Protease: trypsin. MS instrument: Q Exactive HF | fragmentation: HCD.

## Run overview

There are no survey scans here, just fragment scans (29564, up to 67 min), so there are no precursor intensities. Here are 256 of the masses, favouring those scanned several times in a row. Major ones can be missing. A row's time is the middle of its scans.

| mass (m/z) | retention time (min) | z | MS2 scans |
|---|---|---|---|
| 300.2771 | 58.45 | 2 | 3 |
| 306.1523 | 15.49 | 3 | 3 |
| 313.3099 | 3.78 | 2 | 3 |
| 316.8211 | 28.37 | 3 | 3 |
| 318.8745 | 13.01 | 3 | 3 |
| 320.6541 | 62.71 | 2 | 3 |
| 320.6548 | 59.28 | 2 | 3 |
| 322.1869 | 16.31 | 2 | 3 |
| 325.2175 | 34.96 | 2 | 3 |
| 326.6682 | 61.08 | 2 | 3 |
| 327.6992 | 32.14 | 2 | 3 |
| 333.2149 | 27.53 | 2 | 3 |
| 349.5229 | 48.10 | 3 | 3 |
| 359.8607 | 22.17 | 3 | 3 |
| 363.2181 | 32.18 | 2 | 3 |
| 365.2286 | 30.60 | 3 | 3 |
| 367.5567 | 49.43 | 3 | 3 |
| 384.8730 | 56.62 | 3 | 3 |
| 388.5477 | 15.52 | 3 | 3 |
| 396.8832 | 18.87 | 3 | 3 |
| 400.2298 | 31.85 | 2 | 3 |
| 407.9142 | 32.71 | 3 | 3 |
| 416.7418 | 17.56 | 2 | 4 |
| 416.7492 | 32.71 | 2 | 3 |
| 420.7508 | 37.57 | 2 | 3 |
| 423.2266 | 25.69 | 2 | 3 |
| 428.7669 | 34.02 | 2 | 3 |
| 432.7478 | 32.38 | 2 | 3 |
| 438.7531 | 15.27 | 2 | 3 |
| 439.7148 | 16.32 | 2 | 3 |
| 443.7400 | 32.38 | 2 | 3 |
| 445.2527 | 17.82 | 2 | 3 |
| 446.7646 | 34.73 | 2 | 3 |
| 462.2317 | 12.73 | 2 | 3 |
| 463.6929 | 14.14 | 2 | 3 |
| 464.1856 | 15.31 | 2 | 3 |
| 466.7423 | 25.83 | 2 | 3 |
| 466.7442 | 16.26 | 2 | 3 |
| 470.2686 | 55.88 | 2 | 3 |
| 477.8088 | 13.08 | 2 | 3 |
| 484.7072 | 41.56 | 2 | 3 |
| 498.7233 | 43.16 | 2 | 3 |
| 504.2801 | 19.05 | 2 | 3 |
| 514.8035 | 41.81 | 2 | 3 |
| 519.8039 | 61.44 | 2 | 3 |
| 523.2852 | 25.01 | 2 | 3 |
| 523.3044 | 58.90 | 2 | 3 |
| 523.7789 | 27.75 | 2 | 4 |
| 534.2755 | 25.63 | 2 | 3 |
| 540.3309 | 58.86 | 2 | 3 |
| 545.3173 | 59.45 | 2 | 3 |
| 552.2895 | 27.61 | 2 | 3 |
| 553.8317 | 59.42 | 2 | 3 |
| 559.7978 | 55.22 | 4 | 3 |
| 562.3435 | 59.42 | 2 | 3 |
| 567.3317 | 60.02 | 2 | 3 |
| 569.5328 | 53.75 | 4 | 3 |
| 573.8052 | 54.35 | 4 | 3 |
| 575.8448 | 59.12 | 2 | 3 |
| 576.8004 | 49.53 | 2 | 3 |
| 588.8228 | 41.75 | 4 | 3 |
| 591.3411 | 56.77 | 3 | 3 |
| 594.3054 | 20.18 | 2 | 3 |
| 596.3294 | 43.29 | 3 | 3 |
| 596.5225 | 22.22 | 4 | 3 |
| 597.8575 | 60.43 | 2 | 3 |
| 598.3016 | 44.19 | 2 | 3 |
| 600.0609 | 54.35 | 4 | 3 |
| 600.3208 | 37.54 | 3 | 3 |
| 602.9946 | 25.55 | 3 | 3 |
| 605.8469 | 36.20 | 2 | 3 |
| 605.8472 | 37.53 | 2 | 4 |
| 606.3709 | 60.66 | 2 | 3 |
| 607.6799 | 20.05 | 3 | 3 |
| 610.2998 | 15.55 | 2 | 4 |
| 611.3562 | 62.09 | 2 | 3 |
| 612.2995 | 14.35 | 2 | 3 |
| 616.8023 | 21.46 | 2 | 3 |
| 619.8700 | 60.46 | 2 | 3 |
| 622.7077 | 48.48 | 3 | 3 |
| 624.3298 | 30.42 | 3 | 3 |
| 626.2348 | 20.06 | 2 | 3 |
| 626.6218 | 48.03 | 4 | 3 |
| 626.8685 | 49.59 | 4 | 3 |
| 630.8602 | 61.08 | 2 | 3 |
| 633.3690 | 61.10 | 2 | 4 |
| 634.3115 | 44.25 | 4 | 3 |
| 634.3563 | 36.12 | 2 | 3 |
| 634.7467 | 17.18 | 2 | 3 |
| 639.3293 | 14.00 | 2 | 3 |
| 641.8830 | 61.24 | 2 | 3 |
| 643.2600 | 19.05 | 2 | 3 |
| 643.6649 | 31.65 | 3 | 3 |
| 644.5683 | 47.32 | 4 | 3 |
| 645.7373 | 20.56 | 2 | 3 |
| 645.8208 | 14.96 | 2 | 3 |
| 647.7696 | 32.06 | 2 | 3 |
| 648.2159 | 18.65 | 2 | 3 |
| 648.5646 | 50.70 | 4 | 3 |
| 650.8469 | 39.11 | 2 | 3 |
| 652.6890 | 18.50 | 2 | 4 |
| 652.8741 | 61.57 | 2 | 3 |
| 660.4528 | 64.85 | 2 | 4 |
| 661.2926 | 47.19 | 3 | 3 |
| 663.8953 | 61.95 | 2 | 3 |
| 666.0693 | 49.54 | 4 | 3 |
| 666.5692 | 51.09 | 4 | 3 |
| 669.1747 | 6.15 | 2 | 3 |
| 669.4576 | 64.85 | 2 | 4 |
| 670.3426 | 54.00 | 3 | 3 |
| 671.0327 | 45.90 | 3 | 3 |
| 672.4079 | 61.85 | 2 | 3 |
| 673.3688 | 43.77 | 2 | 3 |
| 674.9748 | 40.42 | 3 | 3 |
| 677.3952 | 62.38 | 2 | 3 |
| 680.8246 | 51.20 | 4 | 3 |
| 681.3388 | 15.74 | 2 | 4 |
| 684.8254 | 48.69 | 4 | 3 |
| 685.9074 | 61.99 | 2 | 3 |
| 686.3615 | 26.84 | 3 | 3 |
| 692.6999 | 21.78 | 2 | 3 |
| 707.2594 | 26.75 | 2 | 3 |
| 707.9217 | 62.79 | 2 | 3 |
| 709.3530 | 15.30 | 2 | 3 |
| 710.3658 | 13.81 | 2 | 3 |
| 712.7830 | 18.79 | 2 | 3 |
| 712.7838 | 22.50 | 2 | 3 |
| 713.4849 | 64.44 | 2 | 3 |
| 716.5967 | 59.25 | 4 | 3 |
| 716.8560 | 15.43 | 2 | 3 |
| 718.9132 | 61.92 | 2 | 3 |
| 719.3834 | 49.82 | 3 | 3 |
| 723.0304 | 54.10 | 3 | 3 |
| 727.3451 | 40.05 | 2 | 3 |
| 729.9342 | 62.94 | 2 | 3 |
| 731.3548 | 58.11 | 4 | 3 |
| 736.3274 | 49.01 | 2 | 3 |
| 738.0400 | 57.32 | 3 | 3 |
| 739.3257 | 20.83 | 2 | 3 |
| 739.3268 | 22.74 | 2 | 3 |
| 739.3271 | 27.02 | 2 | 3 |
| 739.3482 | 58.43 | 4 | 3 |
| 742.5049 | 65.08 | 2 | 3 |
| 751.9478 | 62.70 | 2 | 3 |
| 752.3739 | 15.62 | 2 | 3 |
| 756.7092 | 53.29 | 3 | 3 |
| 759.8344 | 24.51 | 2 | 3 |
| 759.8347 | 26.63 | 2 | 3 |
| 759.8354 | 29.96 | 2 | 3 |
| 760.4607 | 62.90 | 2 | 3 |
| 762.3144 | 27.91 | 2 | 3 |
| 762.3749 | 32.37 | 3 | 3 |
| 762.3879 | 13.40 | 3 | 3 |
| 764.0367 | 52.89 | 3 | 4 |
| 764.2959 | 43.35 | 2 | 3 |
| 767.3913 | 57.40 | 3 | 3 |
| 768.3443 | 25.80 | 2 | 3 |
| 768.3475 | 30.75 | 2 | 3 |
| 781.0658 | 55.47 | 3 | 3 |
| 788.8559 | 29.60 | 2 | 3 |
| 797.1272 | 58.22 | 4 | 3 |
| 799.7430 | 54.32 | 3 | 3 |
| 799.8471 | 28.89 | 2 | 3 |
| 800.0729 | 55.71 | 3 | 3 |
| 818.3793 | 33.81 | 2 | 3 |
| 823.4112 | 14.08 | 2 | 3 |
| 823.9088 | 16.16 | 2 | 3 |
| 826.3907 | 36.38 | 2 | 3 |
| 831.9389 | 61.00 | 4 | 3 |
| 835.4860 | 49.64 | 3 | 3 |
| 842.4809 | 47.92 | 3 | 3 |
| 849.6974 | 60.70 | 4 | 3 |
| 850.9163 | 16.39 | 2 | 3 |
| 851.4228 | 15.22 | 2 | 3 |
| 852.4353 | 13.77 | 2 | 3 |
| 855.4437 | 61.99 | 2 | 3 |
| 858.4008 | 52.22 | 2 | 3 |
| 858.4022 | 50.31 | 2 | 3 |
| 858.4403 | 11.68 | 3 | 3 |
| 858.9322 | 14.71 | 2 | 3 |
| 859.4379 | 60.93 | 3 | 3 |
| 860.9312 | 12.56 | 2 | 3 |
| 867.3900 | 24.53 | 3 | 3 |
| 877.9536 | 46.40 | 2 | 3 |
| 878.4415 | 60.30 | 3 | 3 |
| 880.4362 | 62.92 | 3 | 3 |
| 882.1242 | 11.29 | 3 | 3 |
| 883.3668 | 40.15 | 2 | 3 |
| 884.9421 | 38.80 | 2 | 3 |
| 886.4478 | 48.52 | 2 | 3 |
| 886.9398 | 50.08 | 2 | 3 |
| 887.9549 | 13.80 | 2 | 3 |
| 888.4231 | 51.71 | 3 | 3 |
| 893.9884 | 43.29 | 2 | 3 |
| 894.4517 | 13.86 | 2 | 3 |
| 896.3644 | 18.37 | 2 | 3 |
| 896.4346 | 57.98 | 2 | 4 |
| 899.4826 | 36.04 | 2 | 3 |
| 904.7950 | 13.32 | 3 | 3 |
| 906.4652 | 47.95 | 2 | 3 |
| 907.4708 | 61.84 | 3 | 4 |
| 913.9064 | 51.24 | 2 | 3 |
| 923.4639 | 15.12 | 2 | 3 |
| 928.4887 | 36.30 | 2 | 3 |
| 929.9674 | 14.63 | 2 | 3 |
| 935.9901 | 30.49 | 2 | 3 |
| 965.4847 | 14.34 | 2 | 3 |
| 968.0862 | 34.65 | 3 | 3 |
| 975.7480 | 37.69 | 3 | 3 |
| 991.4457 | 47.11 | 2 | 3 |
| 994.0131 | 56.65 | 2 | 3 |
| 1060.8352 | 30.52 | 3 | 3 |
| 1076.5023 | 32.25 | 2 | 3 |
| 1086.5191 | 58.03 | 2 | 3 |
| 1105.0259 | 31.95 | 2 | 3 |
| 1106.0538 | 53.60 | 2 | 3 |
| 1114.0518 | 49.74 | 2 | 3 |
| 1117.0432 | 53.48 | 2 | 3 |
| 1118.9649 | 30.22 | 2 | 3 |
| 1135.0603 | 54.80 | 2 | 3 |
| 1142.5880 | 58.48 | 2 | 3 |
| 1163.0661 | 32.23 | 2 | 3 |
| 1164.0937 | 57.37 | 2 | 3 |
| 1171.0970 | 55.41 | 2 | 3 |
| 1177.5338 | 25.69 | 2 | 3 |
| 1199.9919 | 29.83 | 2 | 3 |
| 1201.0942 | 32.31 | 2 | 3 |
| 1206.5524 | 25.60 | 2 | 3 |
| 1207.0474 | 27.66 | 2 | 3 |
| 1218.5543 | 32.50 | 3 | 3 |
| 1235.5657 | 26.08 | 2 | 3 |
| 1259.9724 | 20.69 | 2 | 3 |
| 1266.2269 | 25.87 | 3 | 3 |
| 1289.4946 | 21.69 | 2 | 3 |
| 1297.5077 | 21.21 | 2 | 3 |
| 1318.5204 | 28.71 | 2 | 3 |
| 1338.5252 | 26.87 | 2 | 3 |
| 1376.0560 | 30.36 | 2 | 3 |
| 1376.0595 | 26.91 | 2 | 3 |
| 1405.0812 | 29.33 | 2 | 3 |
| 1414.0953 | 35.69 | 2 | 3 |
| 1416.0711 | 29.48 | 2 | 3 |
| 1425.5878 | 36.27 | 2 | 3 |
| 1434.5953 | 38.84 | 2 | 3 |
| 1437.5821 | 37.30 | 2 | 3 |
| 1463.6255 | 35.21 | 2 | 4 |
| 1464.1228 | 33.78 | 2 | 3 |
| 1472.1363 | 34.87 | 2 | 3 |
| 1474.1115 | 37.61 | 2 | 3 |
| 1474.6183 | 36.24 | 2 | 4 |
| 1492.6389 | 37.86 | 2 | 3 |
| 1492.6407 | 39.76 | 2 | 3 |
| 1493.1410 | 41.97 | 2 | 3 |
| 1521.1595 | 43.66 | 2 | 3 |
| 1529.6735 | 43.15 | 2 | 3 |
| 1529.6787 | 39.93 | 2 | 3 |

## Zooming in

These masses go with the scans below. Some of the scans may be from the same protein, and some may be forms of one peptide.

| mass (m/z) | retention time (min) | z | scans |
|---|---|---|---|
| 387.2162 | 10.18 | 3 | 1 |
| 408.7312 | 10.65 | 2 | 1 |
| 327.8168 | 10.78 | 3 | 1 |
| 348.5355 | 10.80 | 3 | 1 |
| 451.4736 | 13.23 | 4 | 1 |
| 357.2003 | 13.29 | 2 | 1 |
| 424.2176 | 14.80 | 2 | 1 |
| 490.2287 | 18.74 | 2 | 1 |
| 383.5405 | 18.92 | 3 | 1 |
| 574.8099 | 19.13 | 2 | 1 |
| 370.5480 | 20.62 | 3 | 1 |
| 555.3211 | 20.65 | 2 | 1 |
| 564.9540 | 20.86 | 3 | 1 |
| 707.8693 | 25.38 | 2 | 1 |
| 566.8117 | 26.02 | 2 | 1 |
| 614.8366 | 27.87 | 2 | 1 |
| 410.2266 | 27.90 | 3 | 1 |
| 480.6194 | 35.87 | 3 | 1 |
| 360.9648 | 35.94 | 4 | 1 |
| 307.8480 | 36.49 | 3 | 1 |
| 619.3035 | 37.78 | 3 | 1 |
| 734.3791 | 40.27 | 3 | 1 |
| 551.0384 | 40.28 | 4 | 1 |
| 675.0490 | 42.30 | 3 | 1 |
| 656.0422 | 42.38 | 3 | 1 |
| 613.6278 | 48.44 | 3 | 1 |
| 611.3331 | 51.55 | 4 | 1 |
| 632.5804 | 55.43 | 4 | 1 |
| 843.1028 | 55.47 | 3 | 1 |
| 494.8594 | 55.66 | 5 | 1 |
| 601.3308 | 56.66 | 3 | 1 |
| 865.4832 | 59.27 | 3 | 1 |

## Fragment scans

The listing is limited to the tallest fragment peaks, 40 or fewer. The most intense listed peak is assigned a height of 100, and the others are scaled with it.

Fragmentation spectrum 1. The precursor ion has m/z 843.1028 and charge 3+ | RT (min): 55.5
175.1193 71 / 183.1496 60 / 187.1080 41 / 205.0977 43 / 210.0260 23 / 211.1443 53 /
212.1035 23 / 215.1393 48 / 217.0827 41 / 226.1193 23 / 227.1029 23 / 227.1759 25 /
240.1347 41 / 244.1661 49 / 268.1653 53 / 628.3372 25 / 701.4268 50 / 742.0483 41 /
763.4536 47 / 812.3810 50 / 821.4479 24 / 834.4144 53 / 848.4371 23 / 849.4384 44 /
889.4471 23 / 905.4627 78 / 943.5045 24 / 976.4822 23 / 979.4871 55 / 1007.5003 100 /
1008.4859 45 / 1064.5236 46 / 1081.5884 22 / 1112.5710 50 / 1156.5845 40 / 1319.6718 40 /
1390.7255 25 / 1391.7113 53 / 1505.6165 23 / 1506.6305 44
Identified fragments: y1 +R (175.1193), y10 (1319.6718), y11 +A (1390.7255), y14++ +PHA (848.4371), y16++ +GG (905.4627), y18++ +GF (1007.5003), y20++ +PL (1112.5710), y20+++ (742.0483), b2 +FG (205.0977), internal-GGP (212.1035), internal-PLG (268.1653)
Sequences that fit:
#1 FGVPLGFGGPHAAYFSTK(+57.02)DAFKR: 0.15
#2 FGVPLGFGGPHAAYFSTKDAFK(+57.02)R: 0.15
Same sequence; the site is what is uncertain.

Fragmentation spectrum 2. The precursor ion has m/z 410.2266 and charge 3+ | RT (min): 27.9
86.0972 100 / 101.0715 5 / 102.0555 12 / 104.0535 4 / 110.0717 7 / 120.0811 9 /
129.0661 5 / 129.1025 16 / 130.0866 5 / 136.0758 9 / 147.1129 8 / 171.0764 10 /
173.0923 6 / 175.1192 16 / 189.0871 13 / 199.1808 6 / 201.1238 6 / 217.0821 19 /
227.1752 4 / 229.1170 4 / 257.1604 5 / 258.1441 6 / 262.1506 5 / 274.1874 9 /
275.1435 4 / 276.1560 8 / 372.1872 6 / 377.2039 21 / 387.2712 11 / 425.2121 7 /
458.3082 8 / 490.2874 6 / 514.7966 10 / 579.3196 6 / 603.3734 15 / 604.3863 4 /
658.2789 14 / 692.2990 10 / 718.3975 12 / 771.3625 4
Identified fragments: y1 +R (175.1192), y2 +V (274.1874), y3 +I (387.2712), y4 +A (458.3082), y9++ (514.7966), y10++ +E (579.3196), b6 (658.2789), b7 +I (771.3625), y2-NH3 (257.1604), a2 (173.0923), internal-DI-CO (201.1238), internal-DI (229.1170), L/I immonium (86.0972), E immonium (102.0555)
Sequences that fit:
#1 AEGREDIAIVR: 0.99

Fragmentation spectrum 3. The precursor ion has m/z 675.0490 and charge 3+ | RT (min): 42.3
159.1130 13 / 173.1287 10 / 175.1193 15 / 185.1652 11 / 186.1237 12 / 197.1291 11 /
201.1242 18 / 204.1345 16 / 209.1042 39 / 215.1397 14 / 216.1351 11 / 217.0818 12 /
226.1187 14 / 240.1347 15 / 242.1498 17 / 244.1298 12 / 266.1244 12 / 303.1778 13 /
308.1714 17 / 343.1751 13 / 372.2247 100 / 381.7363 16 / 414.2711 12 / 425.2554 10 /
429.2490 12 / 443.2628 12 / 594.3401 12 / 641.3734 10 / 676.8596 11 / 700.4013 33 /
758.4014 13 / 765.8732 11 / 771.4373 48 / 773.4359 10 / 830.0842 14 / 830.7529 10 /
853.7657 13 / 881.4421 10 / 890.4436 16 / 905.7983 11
Identified fragments: y2 +GK (204.1345), y4 +PA (372.2247), y5 +A (443.2628), y8 +GVT (700.4013), y9 +A (771.4373), b2 +AH (209.1042), b3 +V (308.1714), b5 +TK(+57.02) (594.3401), y2-H2O (186.1237), b7-NH3 (773.4359), internal-VT-CO (173.1287), internal-PV (197.1291), internal-VT (201.1242), internal-PAG (226.1187), internal-APA (240.1347), internal-IAG (242.1498)
Sequences that fit:
#1 AHVTK(+57.02)PVVSYIAGVTAPAGK: 0.40

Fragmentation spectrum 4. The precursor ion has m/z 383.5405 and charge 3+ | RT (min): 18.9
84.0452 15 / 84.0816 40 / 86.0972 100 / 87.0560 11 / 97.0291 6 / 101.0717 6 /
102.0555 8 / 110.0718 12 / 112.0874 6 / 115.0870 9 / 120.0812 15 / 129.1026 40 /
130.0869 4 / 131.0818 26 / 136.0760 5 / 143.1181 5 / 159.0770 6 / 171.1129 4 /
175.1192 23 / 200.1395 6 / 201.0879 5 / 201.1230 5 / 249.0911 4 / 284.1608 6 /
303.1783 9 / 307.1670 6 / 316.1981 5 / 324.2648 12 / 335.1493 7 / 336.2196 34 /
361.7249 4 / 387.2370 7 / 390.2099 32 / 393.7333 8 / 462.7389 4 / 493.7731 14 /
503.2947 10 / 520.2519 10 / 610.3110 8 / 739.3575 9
Identified fragments: y1 +R (175.1192), y3 +GA (303.1783), y4 +S (390.2099), y5 +L (503.2947), y6++ +K (316.1981), y8++ +AA (387.2370), a2 (249.0911), E-H2O immonium (84.0452), K-NH3 immonium (84.0816), L/I immonium (86.0972), E immonium (102.0555), R-NH3 immonium (112.0874)
Sequences that fit:
#1 M(+15.99)EVAAKLSGAR: 0.99

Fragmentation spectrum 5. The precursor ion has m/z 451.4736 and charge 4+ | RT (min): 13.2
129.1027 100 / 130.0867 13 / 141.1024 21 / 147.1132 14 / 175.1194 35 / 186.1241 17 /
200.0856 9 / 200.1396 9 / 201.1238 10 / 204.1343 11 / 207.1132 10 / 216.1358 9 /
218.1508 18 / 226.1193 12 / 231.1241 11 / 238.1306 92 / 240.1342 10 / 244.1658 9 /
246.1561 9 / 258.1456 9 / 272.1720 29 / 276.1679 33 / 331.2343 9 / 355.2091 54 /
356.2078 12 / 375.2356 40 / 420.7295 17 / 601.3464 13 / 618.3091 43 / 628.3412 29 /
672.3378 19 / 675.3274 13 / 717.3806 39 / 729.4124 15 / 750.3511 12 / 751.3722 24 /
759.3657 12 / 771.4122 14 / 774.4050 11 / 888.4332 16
Identified fragments: y1 +R (175.1194), y2 +T (276.1679), y3 +V (375.2356), y6 +NDF (751.3722), y7 +H (888.4332), y12-NH3++ (750.3511)
Sequences that fit:
#1 ASKEDQQKHNDFVTR: 0.90

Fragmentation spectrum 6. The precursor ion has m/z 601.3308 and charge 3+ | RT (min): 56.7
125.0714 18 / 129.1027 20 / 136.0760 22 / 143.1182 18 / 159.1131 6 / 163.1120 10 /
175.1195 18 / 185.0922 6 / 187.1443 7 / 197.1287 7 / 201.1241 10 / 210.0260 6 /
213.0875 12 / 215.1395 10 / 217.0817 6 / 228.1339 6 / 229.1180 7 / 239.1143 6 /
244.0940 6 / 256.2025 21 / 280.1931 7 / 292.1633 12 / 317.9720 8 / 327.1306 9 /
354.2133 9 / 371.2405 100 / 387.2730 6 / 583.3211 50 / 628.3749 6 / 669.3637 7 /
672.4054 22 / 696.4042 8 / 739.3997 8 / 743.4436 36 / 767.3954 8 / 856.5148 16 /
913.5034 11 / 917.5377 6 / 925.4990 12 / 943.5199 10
Identified fragments: y1 +R (175.1195), y3 +PV (371.2405), y5 +PD (583.3211), y5++ (292.1633), y6 +I (696.4042), b5 (628.3749), b8 +LDS (943.5199), y3-NH3 (354.2133), b8-H2O (925.4990), internal-PD-CO (185.0922), internal-TL-CO (187.1443), internal-PV (197.1287), internal-LD-CO (201.1241), internal-PD (213.0875), internal-TL (215.1395), internal-LD (229.1180), Y immonium (136.0760)
Sequences that fit:
#1 KLVE(+57.02)TLDSYIPDPVR: 0.30

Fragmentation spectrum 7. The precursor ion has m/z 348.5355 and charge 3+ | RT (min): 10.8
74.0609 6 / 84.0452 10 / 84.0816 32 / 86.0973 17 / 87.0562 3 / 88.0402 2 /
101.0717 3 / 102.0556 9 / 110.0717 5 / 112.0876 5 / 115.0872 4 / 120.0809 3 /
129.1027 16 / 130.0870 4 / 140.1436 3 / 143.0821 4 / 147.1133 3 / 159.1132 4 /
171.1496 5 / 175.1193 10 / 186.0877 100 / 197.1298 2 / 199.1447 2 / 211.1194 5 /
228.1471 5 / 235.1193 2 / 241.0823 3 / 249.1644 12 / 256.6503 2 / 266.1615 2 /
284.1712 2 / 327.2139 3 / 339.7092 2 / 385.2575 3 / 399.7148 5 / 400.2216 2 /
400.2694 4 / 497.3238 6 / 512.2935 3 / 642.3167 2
Identified fragments: y1 +K (147.1133), y1++ (74.0609), b2 +AR (228.1471), b3 +V (327.2139), b6 +EAD (642.3167), b7++ +R (399.7148), y1-H2O (129.1027), y1-NH3 (130.0870), y3-NH3 (385.2575), y7-NH3++ (400.2216), b2-NH3 (211.1194), E-H2O immonium (84.0452), K-NH3 immonium (84.0816), D immonium (88.0402), E immonium (102.0556), R-NH3 immonium (112.0876)
Sequences that fit:
#1 ARVEADRVK: 0.90

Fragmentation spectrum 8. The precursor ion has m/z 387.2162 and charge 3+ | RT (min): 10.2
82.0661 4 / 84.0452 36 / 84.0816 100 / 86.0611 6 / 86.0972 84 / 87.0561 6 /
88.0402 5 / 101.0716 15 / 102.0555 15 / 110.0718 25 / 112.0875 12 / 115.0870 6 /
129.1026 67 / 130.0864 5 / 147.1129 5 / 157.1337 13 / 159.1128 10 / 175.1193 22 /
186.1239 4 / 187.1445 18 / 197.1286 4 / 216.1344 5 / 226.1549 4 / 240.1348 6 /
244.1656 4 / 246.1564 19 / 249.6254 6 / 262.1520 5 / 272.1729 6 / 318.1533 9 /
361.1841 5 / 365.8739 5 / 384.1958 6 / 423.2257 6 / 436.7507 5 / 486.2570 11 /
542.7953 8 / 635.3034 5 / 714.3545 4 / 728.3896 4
Identified fragments: y1 +R (175.1193), y2 +A (246.1564), y3 +D (361.1841), y4++ +H (249.6254), y5 +H (635.3034), y5++ (318.1533), y7++ +PL (423.2257), a2 (159.1128), K-NH3 immonium (84.0816), L/I immonium (86.0972), D immonium (88.0402), H immonium (110.0718), R-NH3 immonium (112.0875)
Sequences that fit:
#1 SVKPLHHDAR: 0.99

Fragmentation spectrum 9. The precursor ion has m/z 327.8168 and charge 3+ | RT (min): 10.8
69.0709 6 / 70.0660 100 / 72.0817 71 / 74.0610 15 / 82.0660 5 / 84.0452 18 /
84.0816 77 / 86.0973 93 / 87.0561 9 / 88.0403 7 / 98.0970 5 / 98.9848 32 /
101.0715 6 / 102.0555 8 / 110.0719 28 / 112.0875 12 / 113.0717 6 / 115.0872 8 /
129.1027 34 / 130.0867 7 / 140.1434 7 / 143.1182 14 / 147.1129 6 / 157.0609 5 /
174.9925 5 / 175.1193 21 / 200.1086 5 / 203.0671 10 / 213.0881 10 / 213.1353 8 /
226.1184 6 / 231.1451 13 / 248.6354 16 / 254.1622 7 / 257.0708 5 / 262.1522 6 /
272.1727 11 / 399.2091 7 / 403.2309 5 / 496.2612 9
Identified fragments: y1 +R (175.1193), y2 +S (262.1522), y3 +H (399.2091), y3++ (200.1086), y4 +P (496.2612), y4++ (248.6354), b2 +SD (203.0671), P immonium (70.0660), D immonium (88.0403), H immonium (110.0719), R-NH3 immonium (112.0875)
Sequences that fit:
#1 SDAPDPHSR: 0.99

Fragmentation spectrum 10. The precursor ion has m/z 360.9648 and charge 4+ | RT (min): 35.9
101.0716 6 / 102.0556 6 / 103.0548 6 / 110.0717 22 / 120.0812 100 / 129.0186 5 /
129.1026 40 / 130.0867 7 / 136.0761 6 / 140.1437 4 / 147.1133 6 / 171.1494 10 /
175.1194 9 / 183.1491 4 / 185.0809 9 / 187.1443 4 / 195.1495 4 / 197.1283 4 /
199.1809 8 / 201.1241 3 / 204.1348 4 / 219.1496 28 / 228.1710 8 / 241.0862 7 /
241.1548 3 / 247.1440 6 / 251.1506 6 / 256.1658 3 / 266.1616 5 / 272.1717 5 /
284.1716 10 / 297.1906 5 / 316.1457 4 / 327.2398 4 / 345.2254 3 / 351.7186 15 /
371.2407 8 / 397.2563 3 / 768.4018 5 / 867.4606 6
Identified fragments: y1 +K (147.1133), y2 +H (284.1716), y3 +L (397.2563), y6 +NQE (768.4018), y7 +V (867.4606), b2 +FV (247.1440), y1-H2O (129.1026), y1-NH3 (130.0867), y2-H2O (266.1616), a2 (219.1496), internal-VK (228.1710), internal-LH (251.1506), internal-VVK (327.2398), Q immonium (101.0716), E immonium (102.0556), H immonium (110.0717), F immonium (120.0812)
Sequences that fit:
#1 FVVKVVNQELHK with an M+1 precursor: 0.95

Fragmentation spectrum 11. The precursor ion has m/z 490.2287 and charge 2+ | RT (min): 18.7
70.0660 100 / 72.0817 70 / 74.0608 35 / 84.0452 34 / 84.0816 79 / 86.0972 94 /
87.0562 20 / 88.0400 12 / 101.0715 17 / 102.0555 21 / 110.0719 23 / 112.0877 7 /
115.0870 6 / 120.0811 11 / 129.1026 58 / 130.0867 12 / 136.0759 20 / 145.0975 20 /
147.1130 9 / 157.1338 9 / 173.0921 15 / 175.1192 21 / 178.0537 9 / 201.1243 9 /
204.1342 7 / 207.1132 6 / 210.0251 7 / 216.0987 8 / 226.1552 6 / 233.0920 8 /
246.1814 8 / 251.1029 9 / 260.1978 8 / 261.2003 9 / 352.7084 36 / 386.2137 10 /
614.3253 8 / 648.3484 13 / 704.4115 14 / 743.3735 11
Identified fragments: y1 +R (175.1192), b2 +TA (173.0921), y4-CH4SO (386.2137), y6-CH4SO (614.3253), y7-CH4SO (743.3735), a1 (74.0608), a2 (145.0975), E-H2O immonium (84.0452), L/I immonium (86.0972), D immonium (88.0400), E immonium (102.0555), R-NH3 immonium (112.0877)
Sequences that fit:
#1 TAEDIAGM(+15.99)R: 0.90

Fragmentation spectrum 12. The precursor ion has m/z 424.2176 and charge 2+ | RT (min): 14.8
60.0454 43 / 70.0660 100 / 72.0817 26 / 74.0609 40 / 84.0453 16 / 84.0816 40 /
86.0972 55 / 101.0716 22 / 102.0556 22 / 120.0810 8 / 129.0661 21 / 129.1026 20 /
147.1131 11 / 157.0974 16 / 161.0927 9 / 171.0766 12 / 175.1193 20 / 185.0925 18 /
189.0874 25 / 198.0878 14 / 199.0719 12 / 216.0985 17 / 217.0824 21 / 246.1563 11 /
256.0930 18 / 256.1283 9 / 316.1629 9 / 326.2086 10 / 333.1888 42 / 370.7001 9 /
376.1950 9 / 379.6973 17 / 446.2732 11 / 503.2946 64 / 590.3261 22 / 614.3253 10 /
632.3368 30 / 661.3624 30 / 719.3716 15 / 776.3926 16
Identified fragments: y1 +R (175.1193), y2 +A (246.1563), y3 +S (333.1888), y4 +L (446.2732), y5 +G (503.2946), y6 +E (632.3368), y7 +S (719.3716), y8 +G (776.3926), b2 +AG (129.0661), b3 +S (216.0985), y3-NH3 (316.1629), y6-H2O (614.3253), y8-H2O++ (379.6973), b3-H2O (198.0878), a2 (101.0716), internal-SE-CO (189.0874), internal-SE-H2O (199.0719), internal-SE (217.0824), S immonium (60.0454), E-H2O immonium (84.0453), L/I immonium (86.0972), E immonium (102.0556)
Sequences that fit:
#1 AGSEGLSAR: 0.99

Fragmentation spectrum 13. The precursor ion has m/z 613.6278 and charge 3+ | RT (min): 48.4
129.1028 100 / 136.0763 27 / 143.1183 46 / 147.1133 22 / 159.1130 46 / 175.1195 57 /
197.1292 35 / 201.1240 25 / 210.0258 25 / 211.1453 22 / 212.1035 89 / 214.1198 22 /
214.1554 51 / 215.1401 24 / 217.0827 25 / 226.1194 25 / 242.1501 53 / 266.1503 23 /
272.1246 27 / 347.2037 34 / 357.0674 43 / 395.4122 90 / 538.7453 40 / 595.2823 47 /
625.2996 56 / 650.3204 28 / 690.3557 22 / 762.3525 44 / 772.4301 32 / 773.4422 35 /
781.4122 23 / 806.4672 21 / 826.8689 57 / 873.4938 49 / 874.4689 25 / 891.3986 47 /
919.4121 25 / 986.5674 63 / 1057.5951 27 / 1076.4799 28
Identified fragments: y1 +R (175.1195), y3 +TA (347.2037), y5 +YD (625.2996), y6 +H (762.3525), y7 +E (891.3986), y9 +GQ (1076.4799), y9++ (538.7453), y10++ +I (595.2823), b6 (650.3204), a2 (197.1292), Y immonium (136.0763)
Sequences that fit:
#1 (-17.03)-QLDPNVIGQEHYDTAR: 0.90

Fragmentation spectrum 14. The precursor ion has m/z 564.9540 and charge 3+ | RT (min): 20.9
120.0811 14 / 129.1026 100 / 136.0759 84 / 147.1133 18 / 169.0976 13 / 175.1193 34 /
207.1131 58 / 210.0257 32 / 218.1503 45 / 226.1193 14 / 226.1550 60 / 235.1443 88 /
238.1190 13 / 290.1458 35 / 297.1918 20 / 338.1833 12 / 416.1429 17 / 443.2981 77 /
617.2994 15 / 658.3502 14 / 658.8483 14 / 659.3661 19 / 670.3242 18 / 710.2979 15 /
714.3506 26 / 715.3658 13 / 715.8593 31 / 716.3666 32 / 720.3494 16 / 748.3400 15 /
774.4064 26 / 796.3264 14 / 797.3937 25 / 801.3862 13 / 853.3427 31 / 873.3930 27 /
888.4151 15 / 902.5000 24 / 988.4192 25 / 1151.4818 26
Identified fragments: y1 +K (147.1133), y2 +A (218.1503), y4 +PK (443.2981), y6 +TD (659.3661), y7 +D (774.4064), y8 +K (902.5000), y12++ (658.3502), y13++ +D (715.8593), y14++ +Y (797.3937), y1-H2O (129.1026), a2 (235.1443), internal-PKA (297.1918), internal-DGEN (416.1429), Y immonium (136.0759), y12++ iso1 (658.8483), y13++ iso1 (716.3666)
Sequences that fit:
#1 VYDGENLKDTDPKAK: 0.99

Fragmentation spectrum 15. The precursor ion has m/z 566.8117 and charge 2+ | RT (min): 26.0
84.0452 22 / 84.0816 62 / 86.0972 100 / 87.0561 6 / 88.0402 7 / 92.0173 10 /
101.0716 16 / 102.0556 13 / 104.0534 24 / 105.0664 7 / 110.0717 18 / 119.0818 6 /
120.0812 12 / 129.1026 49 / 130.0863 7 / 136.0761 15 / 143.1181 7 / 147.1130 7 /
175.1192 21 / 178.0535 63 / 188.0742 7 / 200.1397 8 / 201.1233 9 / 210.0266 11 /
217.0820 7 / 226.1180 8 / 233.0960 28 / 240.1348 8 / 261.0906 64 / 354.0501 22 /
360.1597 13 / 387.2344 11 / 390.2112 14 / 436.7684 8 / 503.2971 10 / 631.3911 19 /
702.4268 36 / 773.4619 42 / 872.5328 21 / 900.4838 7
Relative to scan 4, the neutral mass is about 15.99 Da lighter. Recurring here: that scan's y1, y4, y5 and y8++.
Identified fragments: y1 +R (175.1192), y4 +SGA (390.2112), y5 +L (503.2971), y6 +K (631.3911), y7 +A (702.4268), y8 +A (773.4619), y8++ (387.2344), y9 +V (872.5328), y9++ (436.7684), b2 +ME (261.0906), b3 +V (360.1597), a2 (233.0960), internal-AK (200.1397), internal-LS (201.1233), E-H2O immonium (84.0452), K-NH3 immonium (84.0816), L/I immonium (86.0972), E immonium (102.0556), M immonium (104.0534)
Sequences that fit:
#1 MEVAAKLSGAR: 0.99

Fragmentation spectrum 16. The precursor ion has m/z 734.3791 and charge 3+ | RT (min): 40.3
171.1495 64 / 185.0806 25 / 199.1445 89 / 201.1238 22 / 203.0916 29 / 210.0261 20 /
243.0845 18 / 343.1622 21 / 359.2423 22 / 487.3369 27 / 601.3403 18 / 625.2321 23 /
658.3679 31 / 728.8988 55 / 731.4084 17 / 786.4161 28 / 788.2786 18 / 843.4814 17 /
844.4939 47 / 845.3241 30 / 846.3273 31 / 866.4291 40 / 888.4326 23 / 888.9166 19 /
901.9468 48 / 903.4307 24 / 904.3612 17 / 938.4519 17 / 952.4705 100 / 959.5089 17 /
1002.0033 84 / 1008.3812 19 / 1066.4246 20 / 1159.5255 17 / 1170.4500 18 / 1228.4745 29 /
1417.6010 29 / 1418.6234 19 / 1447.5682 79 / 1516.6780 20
Identified fragments: y4 (487.3369), y6 +ED (731.4084), y7 +I (844.4939), y13++ (728.8988), y14++ +D (786.4161), y15++ +C(+57.02) (866.4291), y16++ +A (901.9468), y17++ +T (952.4705), y18++ +V (1002.0033), b2 +VV (199.1445), y2-NH3 (201.1238), a2 (171.1495)
Sequences that fit:
#1 VVVTAC(+57.02)DARGNVDIEDLRAK: 0.99

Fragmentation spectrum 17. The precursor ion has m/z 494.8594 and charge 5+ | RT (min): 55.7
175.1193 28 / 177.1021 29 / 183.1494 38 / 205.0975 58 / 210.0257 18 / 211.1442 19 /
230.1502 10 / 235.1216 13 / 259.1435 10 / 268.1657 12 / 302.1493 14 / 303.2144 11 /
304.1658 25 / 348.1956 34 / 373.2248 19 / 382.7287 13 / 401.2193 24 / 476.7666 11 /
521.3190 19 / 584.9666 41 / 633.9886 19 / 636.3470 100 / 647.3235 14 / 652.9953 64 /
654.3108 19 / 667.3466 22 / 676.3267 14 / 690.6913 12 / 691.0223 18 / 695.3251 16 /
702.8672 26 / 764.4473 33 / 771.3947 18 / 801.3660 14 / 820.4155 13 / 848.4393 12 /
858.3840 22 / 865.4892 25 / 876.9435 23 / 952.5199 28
Identified fragments: y1 +R (175.1193), y2 +K (303.2144), y4 +AF (521.3190), y5 +D (636.3470), y6 +K (764.4473), y6++ (382.7287), y7 +T (865.4892), y8 +S (952.5199), y8++ (476.7666), y11++ +AYF (667.3466), y12++ +A (702.8672), y13++ +H (771.3947), y15++ +GP (848.4393), y16++ +G (876.9435), y16+++ (584.9666), y17+++ +F (633.9886), y18+++ +G (652.9953), y19+++ +L (690.6913), b2 +FG (205.0975), b3 +V (304.1658), b4 +P (401.2193), a2 (177.1021), a4 (373.2248), internal-PL-CO (183.1494), internal-PL (211.1442), internal-TK (230.1502), internal-PLG (268.1657), y19+++ iso1 (691.0223)
Sequences that fit:
#1 FGVPLGFGGPHAAYFSTKDAFKR: 0.99

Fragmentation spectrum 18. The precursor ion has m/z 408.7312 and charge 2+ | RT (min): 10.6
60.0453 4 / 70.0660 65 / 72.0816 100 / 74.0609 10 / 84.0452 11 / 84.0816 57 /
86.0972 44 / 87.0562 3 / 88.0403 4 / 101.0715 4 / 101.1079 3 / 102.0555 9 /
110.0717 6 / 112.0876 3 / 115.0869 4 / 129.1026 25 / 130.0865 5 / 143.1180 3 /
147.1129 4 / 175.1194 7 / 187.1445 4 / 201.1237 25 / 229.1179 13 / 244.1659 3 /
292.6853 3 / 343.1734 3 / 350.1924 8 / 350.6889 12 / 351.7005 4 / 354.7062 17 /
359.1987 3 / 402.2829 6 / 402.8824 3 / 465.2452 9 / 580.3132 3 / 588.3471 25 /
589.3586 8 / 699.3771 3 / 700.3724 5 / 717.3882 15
Identified fragments: y1 +K (147.1129), y3 +RV (402.2829), y5 +AD (588.3471), y6 +E (717.3882), y6++ (359.1987), b2 +VE (229.1179), y1-H2O (129.1026), y1-NH3 (130.0865), y6-H2O (699.3771), y6-H2O++ (350.1924), y6-NH3++ (350.6889), a2 (201.1237), internal-ADR (343.1734), V immonium (72.0816), E-H2O immonium (84.0452), K-NH3 immonium (84.0816), D immonium (88.0403), K immonium (101.1079), E immonium (102.0555), R-NH3 immonium (112.0876)
Sequences that fit:
#1 VEADRVK: 0.70

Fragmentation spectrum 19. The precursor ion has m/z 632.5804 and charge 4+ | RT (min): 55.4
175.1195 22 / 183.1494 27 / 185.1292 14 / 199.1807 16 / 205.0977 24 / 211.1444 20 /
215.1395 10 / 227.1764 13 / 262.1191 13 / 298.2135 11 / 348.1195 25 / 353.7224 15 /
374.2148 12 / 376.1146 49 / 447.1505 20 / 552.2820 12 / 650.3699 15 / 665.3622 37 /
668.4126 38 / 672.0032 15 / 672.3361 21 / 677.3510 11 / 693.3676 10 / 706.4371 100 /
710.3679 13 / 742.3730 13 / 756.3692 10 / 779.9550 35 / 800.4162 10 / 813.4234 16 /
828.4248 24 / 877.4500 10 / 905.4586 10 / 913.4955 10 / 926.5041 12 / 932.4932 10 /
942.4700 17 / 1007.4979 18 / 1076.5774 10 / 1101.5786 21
Identified fragments: y1 +R (175.1195), y5 (693.3676), y16++ (905.4586), y18++ +GF (1007.4979), y18+++ (672.0032), b2 +FG (205.0977), y18+++ iso1 (672.3361)
Sequences that fit:
#1 FGVPLGFGGPHAAYFSTKDAFK(+57.02)R: 0.30
#2 FGVPLGFGGPHAAYFSTKD(+57.02)AFKR: 0.05
Same sequence; the site is what is uncertain.

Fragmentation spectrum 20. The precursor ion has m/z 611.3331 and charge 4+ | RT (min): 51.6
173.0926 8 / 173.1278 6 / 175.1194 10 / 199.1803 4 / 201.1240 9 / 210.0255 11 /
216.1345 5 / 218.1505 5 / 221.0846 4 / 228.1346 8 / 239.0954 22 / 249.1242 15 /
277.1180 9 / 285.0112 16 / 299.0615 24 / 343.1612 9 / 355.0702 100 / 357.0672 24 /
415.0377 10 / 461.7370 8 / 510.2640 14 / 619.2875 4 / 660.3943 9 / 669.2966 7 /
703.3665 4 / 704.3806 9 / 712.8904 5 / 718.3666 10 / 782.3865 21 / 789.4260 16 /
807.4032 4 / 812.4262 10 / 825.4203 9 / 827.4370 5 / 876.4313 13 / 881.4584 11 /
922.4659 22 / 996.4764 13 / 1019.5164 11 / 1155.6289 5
Identified fragments: y2 +AK (218.1505), y6 (660.3943), y7 +E (789.4260), b12++ (712.8904), b14++ +TQ (827.4370), y2-NH3 (201.1240), b12-NH3++ (704.3806)
Sequences that fit:
#1 LKAFDHRLIDQSTQEIVETAK: 0.60

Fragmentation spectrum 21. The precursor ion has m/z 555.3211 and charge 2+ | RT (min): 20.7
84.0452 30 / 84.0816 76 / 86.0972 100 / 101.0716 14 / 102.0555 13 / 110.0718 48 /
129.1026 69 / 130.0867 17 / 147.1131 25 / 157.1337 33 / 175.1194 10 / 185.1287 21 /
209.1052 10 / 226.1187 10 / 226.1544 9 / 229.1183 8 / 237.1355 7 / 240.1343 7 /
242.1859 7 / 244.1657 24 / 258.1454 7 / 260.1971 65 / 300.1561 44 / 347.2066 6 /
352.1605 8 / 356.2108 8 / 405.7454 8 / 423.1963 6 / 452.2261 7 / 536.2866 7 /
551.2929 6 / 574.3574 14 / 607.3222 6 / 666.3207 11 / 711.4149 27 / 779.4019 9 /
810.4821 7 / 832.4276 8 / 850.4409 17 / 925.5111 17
Identified fragments: y1 +K (147.1131), y2 +L (260.1971), y5 +AKD (574.3574), y6 +H (711.4149), y6++ (356.2108), y7 +V (810.4821), y7++ (405.7454), y8 +D (925.5111), b2 +AL (185.1287), b3 +D (300.1561), b5 +VH (536.2866), b6 +A (607.3222), b8 +KD (850.4409), y1-H2O (129.1026), y1-NH3 (130.0867), y2-H2O (242.1859), y6-H2O++ (347.2066), b8-H2O (832.4276), a2 (157.1337), internal-HA (209.1052), internal-LD (229.1183), internal-VH (237.1355), internal-DVH (352.1605), internal-DVHA (423.1963), internal-HAKD (452.2261), K-NH3 immonium (84.0816), L/I immonium (86.0972), H immonium (110.0718)
Sequences that fit:
#1 ALDVHAKDLK: 0.99

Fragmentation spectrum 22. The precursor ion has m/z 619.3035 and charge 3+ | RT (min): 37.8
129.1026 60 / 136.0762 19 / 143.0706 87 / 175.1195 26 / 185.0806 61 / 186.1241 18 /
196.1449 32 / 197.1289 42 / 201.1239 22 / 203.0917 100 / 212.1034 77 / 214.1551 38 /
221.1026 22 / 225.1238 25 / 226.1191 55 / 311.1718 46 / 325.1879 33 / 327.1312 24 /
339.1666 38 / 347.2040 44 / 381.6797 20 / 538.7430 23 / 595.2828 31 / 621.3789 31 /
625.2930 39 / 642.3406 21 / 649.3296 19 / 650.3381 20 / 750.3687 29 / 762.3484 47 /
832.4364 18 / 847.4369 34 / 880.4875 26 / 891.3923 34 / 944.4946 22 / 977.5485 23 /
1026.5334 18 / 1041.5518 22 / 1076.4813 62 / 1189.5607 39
Relative to scan 13, this peptide measures about 17.03 Da heavier. The peaks in common include that scan's y1, y3, y5, y6, y7, y9, y9++ and y10++.
Identified fragments: y1 +R (175.1195), y3 +TA (347.2040), y5 +YD (625.2930), y6 +H (762.3484), y6++ (381.6797), y7 +E (891.3923), y9 +GQ (1076.4813), y9++ (538.7430), y10 +I (1189.5607), y10++ (595.2828), y13++ +PNV (750.3687), b2-NH3 (225.1238), b3-H2O (339.1666), b6-H2O (649.3296), a2 (214.1551), internal-PNV (311.1718), internal-DPN (327.1312), Y immonium (136.0762)
Sequences that fit:
#1 QLDPNVIGQEHYDTAR: 0.99

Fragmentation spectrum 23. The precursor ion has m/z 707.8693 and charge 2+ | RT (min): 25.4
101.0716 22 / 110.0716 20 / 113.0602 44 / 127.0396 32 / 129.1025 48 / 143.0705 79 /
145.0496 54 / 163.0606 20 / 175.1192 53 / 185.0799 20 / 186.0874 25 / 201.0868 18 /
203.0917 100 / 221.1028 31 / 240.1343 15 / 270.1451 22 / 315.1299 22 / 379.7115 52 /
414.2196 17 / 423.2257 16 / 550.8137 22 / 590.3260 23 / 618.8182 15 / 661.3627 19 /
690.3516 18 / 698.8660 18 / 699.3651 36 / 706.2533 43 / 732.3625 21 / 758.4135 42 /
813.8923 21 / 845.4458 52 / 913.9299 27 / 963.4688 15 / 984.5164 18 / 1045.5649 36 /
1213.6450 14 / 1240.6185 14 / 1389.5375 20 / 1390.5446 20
Identified fragments: y1 +R (175.1192), y6 (732.3625), y7 +L (845.4458), y7++ (423.2257), y9++ +VR (550.8137), b2 +GQ (186.0874), b3 +E (315.1299), b11 (1240.6185), y7-H2O++ (414.2196), y8-NH3 (984.5164), p-H2O++ (698.8660), p-NH3++ (699.3651), Q immonium (101.0716)
Sequences that fit:
#1 GQEVRLSVNQER: 0.90

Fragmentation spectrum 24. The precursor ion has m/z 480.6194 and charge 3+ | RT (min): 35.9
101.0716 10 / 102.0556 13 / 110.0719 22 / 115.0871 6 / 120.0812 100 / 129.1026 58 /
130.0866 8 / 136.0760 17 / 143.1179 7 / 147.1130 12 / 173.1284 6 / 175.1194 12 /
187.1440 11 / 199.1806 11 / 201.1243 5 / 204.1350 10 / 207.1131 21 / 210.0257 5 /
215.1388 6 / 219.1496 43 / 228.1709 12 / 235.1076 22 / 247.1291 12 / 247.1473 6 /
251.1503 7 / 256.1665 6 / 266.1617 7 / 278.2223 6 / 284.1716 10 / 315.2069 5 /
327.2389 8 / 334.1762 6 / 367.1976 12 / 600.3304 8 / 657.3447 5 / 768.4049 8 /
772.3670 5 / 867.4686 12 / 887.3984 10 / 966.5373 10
Identified fragments: y1 +K (147.1130), y2 +H (284.1716), y6 (768.4049), y7 +V (867.4686), y8 +V (966.5373), b2 +FV (247.1473), y1-H2O (129.1026), y1-NH3 (130.0866), y2-H2O (266.1617), a2 (219.1496), internal-VK (228.1709), internal-LH (251.1503), internal-VVK (327.2389), Q immonium (101.0716), E immonium (102.0556), H immonium (110.0719), F immonium (120.0812)
Sequences that fit:
#1 FVVKVVNQELHK: 0.99

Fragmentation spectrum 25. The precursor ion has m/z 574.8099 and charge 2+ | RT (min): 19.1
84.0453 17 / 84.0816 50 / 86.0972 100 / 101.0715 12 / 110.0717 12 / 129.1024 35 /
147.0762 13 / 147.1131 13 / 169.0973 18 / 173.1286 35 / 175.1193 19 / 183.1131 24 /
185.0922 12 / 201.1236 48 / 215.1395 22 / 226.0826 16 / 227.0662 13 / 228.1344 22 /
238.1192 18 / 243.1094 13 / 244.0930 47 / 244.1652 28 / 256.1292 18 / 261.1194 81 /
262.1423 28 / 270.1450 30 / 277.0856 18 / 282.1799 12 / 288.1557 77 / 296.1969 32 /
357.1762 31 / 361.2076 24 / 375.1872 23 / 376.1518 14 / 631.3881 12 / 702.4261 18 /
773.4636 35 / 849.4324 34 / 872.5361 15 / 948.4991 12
Relative to scan 15, this peptide measures about 16.00 Da heavier. The peaks in common include scan 15's y1, y6, y7, y8 and y9. Shifted by that mass: scan 15's b2 to 277.0856, b3 to 376.1518.
Identified fragments: y1 +R (175.1193), y6 (631.3881), y7 +A (702.4261), y8 +A (773.4636), y9 +V (872.5361), b2 +M(+15.99)E (277.0856), b3 +V (376.1518), E-H2O immonium (84.0453), K-NH3 immonium (84.0816), L/I immonium (86.0972)
Sequences that fit:
#1 M(+15.99)EVAAKLSGAR: 0.99

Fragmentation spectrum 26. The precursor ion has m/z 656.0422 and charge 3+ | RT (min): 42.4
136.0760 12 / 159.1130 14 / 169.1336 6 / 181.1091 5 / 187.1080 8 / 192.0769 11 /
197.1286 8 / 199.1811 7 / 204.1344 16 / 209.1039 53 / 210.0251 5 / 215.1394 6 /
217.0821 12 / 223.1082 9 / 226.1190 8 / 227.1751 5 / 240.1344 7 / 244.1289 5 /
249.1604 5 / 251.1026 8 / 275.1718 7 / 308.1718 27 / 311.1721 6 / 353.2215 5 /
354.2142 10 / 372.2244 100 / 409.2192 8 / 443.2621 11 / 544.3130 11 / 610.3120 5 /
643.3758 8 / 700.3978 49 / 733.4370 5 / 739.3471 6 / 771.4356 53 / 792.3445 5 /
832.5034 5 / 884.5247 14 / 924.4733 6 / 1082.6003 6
Identified fragments: y2 +GK (204.1344), y3 +A (275.1718), y4 +P (372.2244), y5 +A (443.2621), y6 +T (544.3130), y7 +V (643.3758), y8 +G (700.3978), y9 +A (771.4356), y10 +I (884.5247), b2 +AH (209.1039), b3 +V (308.1718), b4 +T (409.2192), b7 +KPV (733.4370), b8 +V (832.5034), b10 +SY (1082.6003), y2-NH3 (187.1080), y4-H2O (354.2142), a2 (181.1091), internal-PV-CO (169.1336), internal-PV (197.1286), internal-SY-CO (223.1082), internal-PAG (226.1190), internal-APA (240.1344), internal-SY (251.1026), Y immonium (136.0760)
Sequences that fit:
#1 AHVTKPVVSYIAGVTAPAGK: 0.99

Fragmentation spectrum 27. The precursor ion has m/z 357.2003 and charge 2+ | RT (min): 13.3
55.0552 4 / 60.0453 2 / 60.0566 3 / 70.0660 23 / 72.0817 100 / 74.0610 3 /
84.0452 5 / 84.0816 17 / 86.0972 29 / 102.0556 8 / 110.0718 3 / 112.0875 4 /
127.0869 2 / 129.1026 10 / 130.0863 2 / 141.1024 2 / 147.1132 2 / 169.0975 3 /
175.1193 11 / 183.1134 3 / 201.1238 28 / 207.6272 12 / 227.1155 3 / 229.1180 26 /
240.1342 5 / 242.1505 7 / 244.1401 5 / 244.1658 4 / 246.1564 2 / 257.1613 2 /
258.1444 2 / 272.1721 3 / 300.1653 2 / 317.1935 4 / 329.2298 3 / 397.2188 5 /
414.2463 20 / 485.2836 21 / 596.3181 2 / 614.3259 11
Identified fragments: y1 +R (175.1193), y2 +A (246.1564), y3 +A (317.1935), y4 +P (414.2463), y4++ (207.6272), y5 +A (485.2836), y6 +E (614.3259), b2 +VE (229.1180), y3-NH3 (300.1653), y4-NH3 (397.2188), y6-H2O (596.3181), a2 (201.1238), internal-AP-CO (141.1024), internal-AP (169.0975), internal-APA (240.1342), P immonium (70.0660), V immonium (72.0817), E-H2O immonium (84.0452), E immonium (102.0556), R-NH3 immonium (112.0875)
Sequences that fit:
#1 VEAPAAR: 0.99

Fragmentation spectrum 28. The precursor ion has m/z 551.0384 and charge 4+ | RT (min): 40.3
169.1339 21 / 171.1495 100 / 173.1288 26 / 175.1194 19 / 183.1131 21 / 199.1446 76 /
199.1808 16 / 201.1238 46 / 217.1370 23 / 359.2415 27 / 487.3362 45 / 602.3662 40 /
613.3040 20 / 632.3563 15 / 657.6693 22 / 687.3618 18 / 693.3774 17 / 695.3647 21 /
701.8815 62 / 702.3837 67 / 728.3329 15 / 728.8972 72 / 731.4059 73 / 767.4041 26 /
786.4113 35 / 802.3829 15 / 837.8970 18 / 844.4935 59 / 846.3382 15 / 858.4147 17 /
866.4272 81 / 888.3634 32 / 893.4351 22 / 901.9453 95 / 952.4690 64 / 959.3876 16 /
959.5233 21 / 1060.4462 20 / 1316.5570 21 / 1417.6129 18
Same neutral mass as scan 16, in a different charge state and at about the same time. Recurring here: that scan's y4, y6, y7, y13++, y14++, y15++, y16++ and y17++.
Identified fragments: y4 (487.3362), y5 +D (602.3662), y6 +E (731.4059), y7 +I (844.4935), y8 +D (959.5233), y12++ (693.3774), y13++ +A (728.8972), y14++ +D (786.4113), y15++ +C(+57.02) (866.4272), y16++ +A (901.9453), y17++ +T (952.4690), b2 +VV (199.1446), y2-NH3 (201.1238), y16-NH3++ (893.4351), b12-NH3++ (613.3040), a2 (171.1495)
Sequences that fit:
#1 VVVTAC(+57.02)DARGNVDIEDLRAK: 0.99

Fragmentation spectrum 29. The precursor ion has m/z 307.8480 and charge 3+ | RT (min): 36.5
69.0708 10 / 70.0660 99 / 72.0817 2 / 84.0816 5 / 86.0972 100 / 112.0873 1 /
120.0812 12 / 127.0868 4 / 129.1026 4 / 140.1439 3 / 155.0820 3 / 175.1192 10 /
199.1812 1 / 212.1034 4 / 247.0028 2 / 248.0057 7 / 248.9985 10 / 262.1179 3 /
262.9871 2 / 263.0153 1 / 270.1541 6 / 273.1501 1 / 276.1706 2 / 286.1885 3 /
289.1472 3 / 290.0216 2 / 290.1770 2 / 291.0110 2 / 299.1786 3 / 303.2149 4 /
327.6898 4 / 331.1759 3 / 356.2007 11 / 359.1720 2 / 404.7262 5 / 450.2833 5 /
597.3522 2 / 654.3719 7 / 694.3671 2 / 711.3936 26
Identified fragments: y1 +R (175.1192), y2 +K (303.2149), y3 +F (450.2833), y4 +F (597.3522), y4++ (299.1786), y5 +G (654.3719), y5++ (327.6898), y6 +G (711.3936), y6++ (356.2007), y7++ +P (404.7262), y7+++ (270.1541), y2-NH3 (286.1885), y6-NH3 (694.3671), internal-PG-CO (127.0868), internal-PG (155.0820), internal-PGG (212.1034), internal-GGF (262.1179), internal-FK (276.1706), internal-PGGF (359.1720), P immonium (70.0660), K-NH3 immonium (84.0816), L/I immonium (86.0972), R-NH3 immonium (112.0873), F immonium (120.0812)
Sequences that fit:
#1 IPGGFFKR: 0.99

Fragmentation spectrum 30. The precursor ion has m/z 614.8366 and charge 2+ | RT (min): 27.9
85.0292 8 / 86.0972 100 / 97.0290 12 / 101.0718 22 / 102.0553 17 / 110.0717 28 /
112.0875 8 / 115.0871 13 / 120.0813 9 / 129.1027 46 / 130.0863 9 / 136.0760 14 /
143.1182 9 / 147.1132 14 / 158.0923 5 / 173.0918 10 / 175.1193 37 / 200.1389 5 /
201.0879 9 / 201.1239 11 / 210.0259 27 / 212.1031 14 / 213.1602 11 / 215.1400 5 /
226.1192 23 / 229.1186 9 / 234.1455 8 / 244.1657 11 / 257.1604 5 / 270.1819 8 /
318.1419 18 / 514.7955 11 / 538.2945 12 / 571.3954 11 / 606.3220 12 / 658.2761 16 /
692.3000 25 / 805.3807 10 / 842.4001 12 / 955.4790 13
Same neutral mass as scan 2, in a different charge state and at about the same time. The peaks in common include scan 2's b6, y1 and y9++.
Identified fragments: y1 +R (175.1193), y5 (571.3954), y9++ (514.7955), b2 +AE (201.0879), b6 (658.2761), b8 +IA (842.4001), b9 +I (955.4790), y1-NH3 (158.0923), y2-NH3 (257.1604), a2 (173.0918), p-NH3++ (606.3220), L/I immonium (86.0972), E immonium (102.0553), R-NH3 immonium (112.0875)
Sequences that fit:
#1 AEGREDIAIVR: 0.99

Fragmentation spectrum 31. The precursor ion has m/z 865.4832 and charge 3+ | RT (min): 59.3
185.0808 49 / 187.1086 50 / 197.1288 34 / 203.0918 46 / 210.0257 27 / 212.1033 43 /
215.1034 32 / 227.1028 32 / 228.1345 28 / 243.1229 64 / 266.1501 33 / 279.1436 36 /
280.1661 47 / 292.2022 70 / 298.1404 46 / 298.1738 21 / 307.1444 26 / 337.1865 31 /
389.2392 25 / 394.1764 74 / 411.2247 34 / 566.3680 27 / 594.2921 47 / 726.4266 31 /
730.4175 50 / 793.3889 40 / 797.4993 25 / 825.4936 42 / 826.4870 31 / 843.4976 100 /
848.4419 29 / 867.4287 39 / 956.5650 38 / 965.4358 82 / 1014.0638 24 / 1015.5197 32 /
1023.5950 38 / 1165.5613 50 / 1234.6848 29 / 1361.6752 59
Identified fragments: y3 +LEK (389.2392), y6 +NLN (730.4175), y7 +L (843.4976), y8 +I (956.5650), b7 (726.4266), b8 +V (825.4936), b10 +PT (1023.5950), b12 +PN (1234.6848), b2-H2O (197.1288), a8 (797.4993), internal-VPT-H2O (280.1661), internal-VPT (298.1738)
Sequences that fit:
#1 LTGNAIRVPTPNVSM(+15.99)AILNLNLEK: 0.90

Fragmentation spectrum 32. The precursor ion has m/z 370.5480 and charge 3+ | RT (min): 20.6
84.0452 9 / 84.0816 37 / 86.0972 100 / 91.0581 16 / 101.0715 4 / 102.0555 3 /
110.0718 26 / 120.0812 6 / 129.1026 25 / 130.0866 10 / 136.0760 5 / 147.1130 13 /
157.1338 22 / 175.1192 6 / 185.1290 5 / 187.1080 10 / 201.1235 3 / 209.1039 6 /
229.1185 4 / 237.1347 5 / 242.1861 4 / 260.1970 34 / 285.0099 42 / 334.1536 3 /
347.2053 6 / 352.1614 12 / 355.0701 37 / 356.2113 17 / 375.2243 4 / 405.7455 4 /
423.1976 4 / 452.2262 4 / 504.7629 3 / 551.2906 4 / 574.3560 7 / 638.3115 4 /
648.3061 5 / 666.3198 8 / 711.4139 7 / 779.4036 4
The same neutral mass as scan 21, in a different charge state and at about the same time. Shared peaks include that scan's b2, y1, y2, y5, y6, y6++ and y7++.
Identified fragments: y1 +K (147.1130), y2 +L (260.1970), y3 +D (375.2243), y5 +AK (574.3560), y6 +H (711.4139), y6++ (356.2113), y7++ +V (405.7455), b2 +AL (185.1290), y1-H2O (129.1026), y1-NH3 (130.0866), y2-H2O (242.1861), y6-H2O++ (347.2053), a2 (157.1338), internal-LD-CO (201.1235), internal-HA (209.1039), internal-LD (229.1185), internal-VH (237.1347), internal-DVH (352.1614), internal-DVHA (423.1976), internal-HAKD (452.2262), K-NH3 immonium (84.0816), L/I immonium (86.0972), H immonium (110.0718)
Sequences that fit:
#1 ALDVHAKDLK: 0.99

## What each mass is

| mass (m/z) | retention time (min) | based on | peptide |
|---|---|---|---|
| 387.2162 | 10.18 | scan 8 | SVKPLHHDAR |
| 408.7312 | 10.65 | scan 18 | VEADRVK (uncertain) |
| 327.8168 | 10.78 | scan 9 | SDAPDPHSR |
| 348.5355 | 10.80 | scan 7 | ARVEADRVK |
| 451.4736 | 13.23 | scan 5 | ASKEDQQKHNDFVTR |
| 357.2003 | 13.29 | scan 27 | VEAPAAR |
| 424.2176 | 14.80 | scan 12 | AGSEGLSAR |
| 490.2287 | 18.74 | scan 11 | TAEDIAGM(+15.99)R |
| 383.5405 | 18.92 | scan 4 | M(+15.99)EVAAKLSGAR |
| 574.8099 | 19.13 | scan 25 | M(+15.99)EVAAKLSGAR |
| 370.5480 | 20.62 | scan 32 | ALDVHAKDLK |
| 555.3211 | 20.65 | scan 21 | ALDVHAKDLK |
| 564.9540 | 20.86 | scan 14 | VYDGENLKDTDPKAK |
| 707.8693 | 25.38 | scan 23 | GQEVRLSVNQER |
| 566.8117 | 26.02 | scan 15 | MEVAAKLSGAR |
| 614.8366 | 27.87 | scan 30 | AEGREDIAIVR |
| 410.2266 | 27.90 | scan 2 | AEGREDIAIVR |
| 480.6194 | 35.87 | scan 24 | FVVKVVNQELHK |
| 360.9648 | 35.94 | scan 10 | FVVKVVNQELHK with an M+1 precursor |
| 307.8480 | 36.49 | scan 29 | IPGGFFKR |
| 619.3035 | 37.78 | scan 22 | QLDPNVIGQEHYDTAR |
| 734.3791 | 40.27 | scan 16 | VVVTAC(+57.02)DARGNVDIEDLRAK |
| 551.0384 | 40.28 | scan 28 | VVVTAC(+57.02)DARGNVDIEDLRAK |
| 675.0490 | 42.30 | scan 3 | AHVTK(+57.02)PVVSYIAGVTAPAGK (only a guess) |
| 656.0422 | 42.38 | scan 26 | AHVTKPVVSYIAGVTAPAGK |
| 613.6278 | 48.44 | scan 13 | (-17.03)-QLDPNVIGQEHYDTAR |
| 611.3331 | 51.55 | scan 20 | LKAFDHRLIDQSTQEIVETAK (uncertain) |
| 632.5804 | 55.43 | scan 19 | FGVPLGFGGPHAAYFSTKDAFK(+57.02)R (only a guess) |
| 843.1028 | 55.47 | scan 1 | FGVPLGFGGPHAAYFSTK(+57.02)DAFKR (only a guess) |
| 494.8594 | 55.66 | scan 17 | FGVPLGFGGPHAAYFSTKDAFKR |
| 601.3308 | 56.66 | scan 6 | KLVE(+57.02)TLDSYIPDPVR (only a guess) |
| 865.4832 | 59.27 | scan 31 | LTGNAIRVPTPNVSM(+15.99)AILNLNLEK |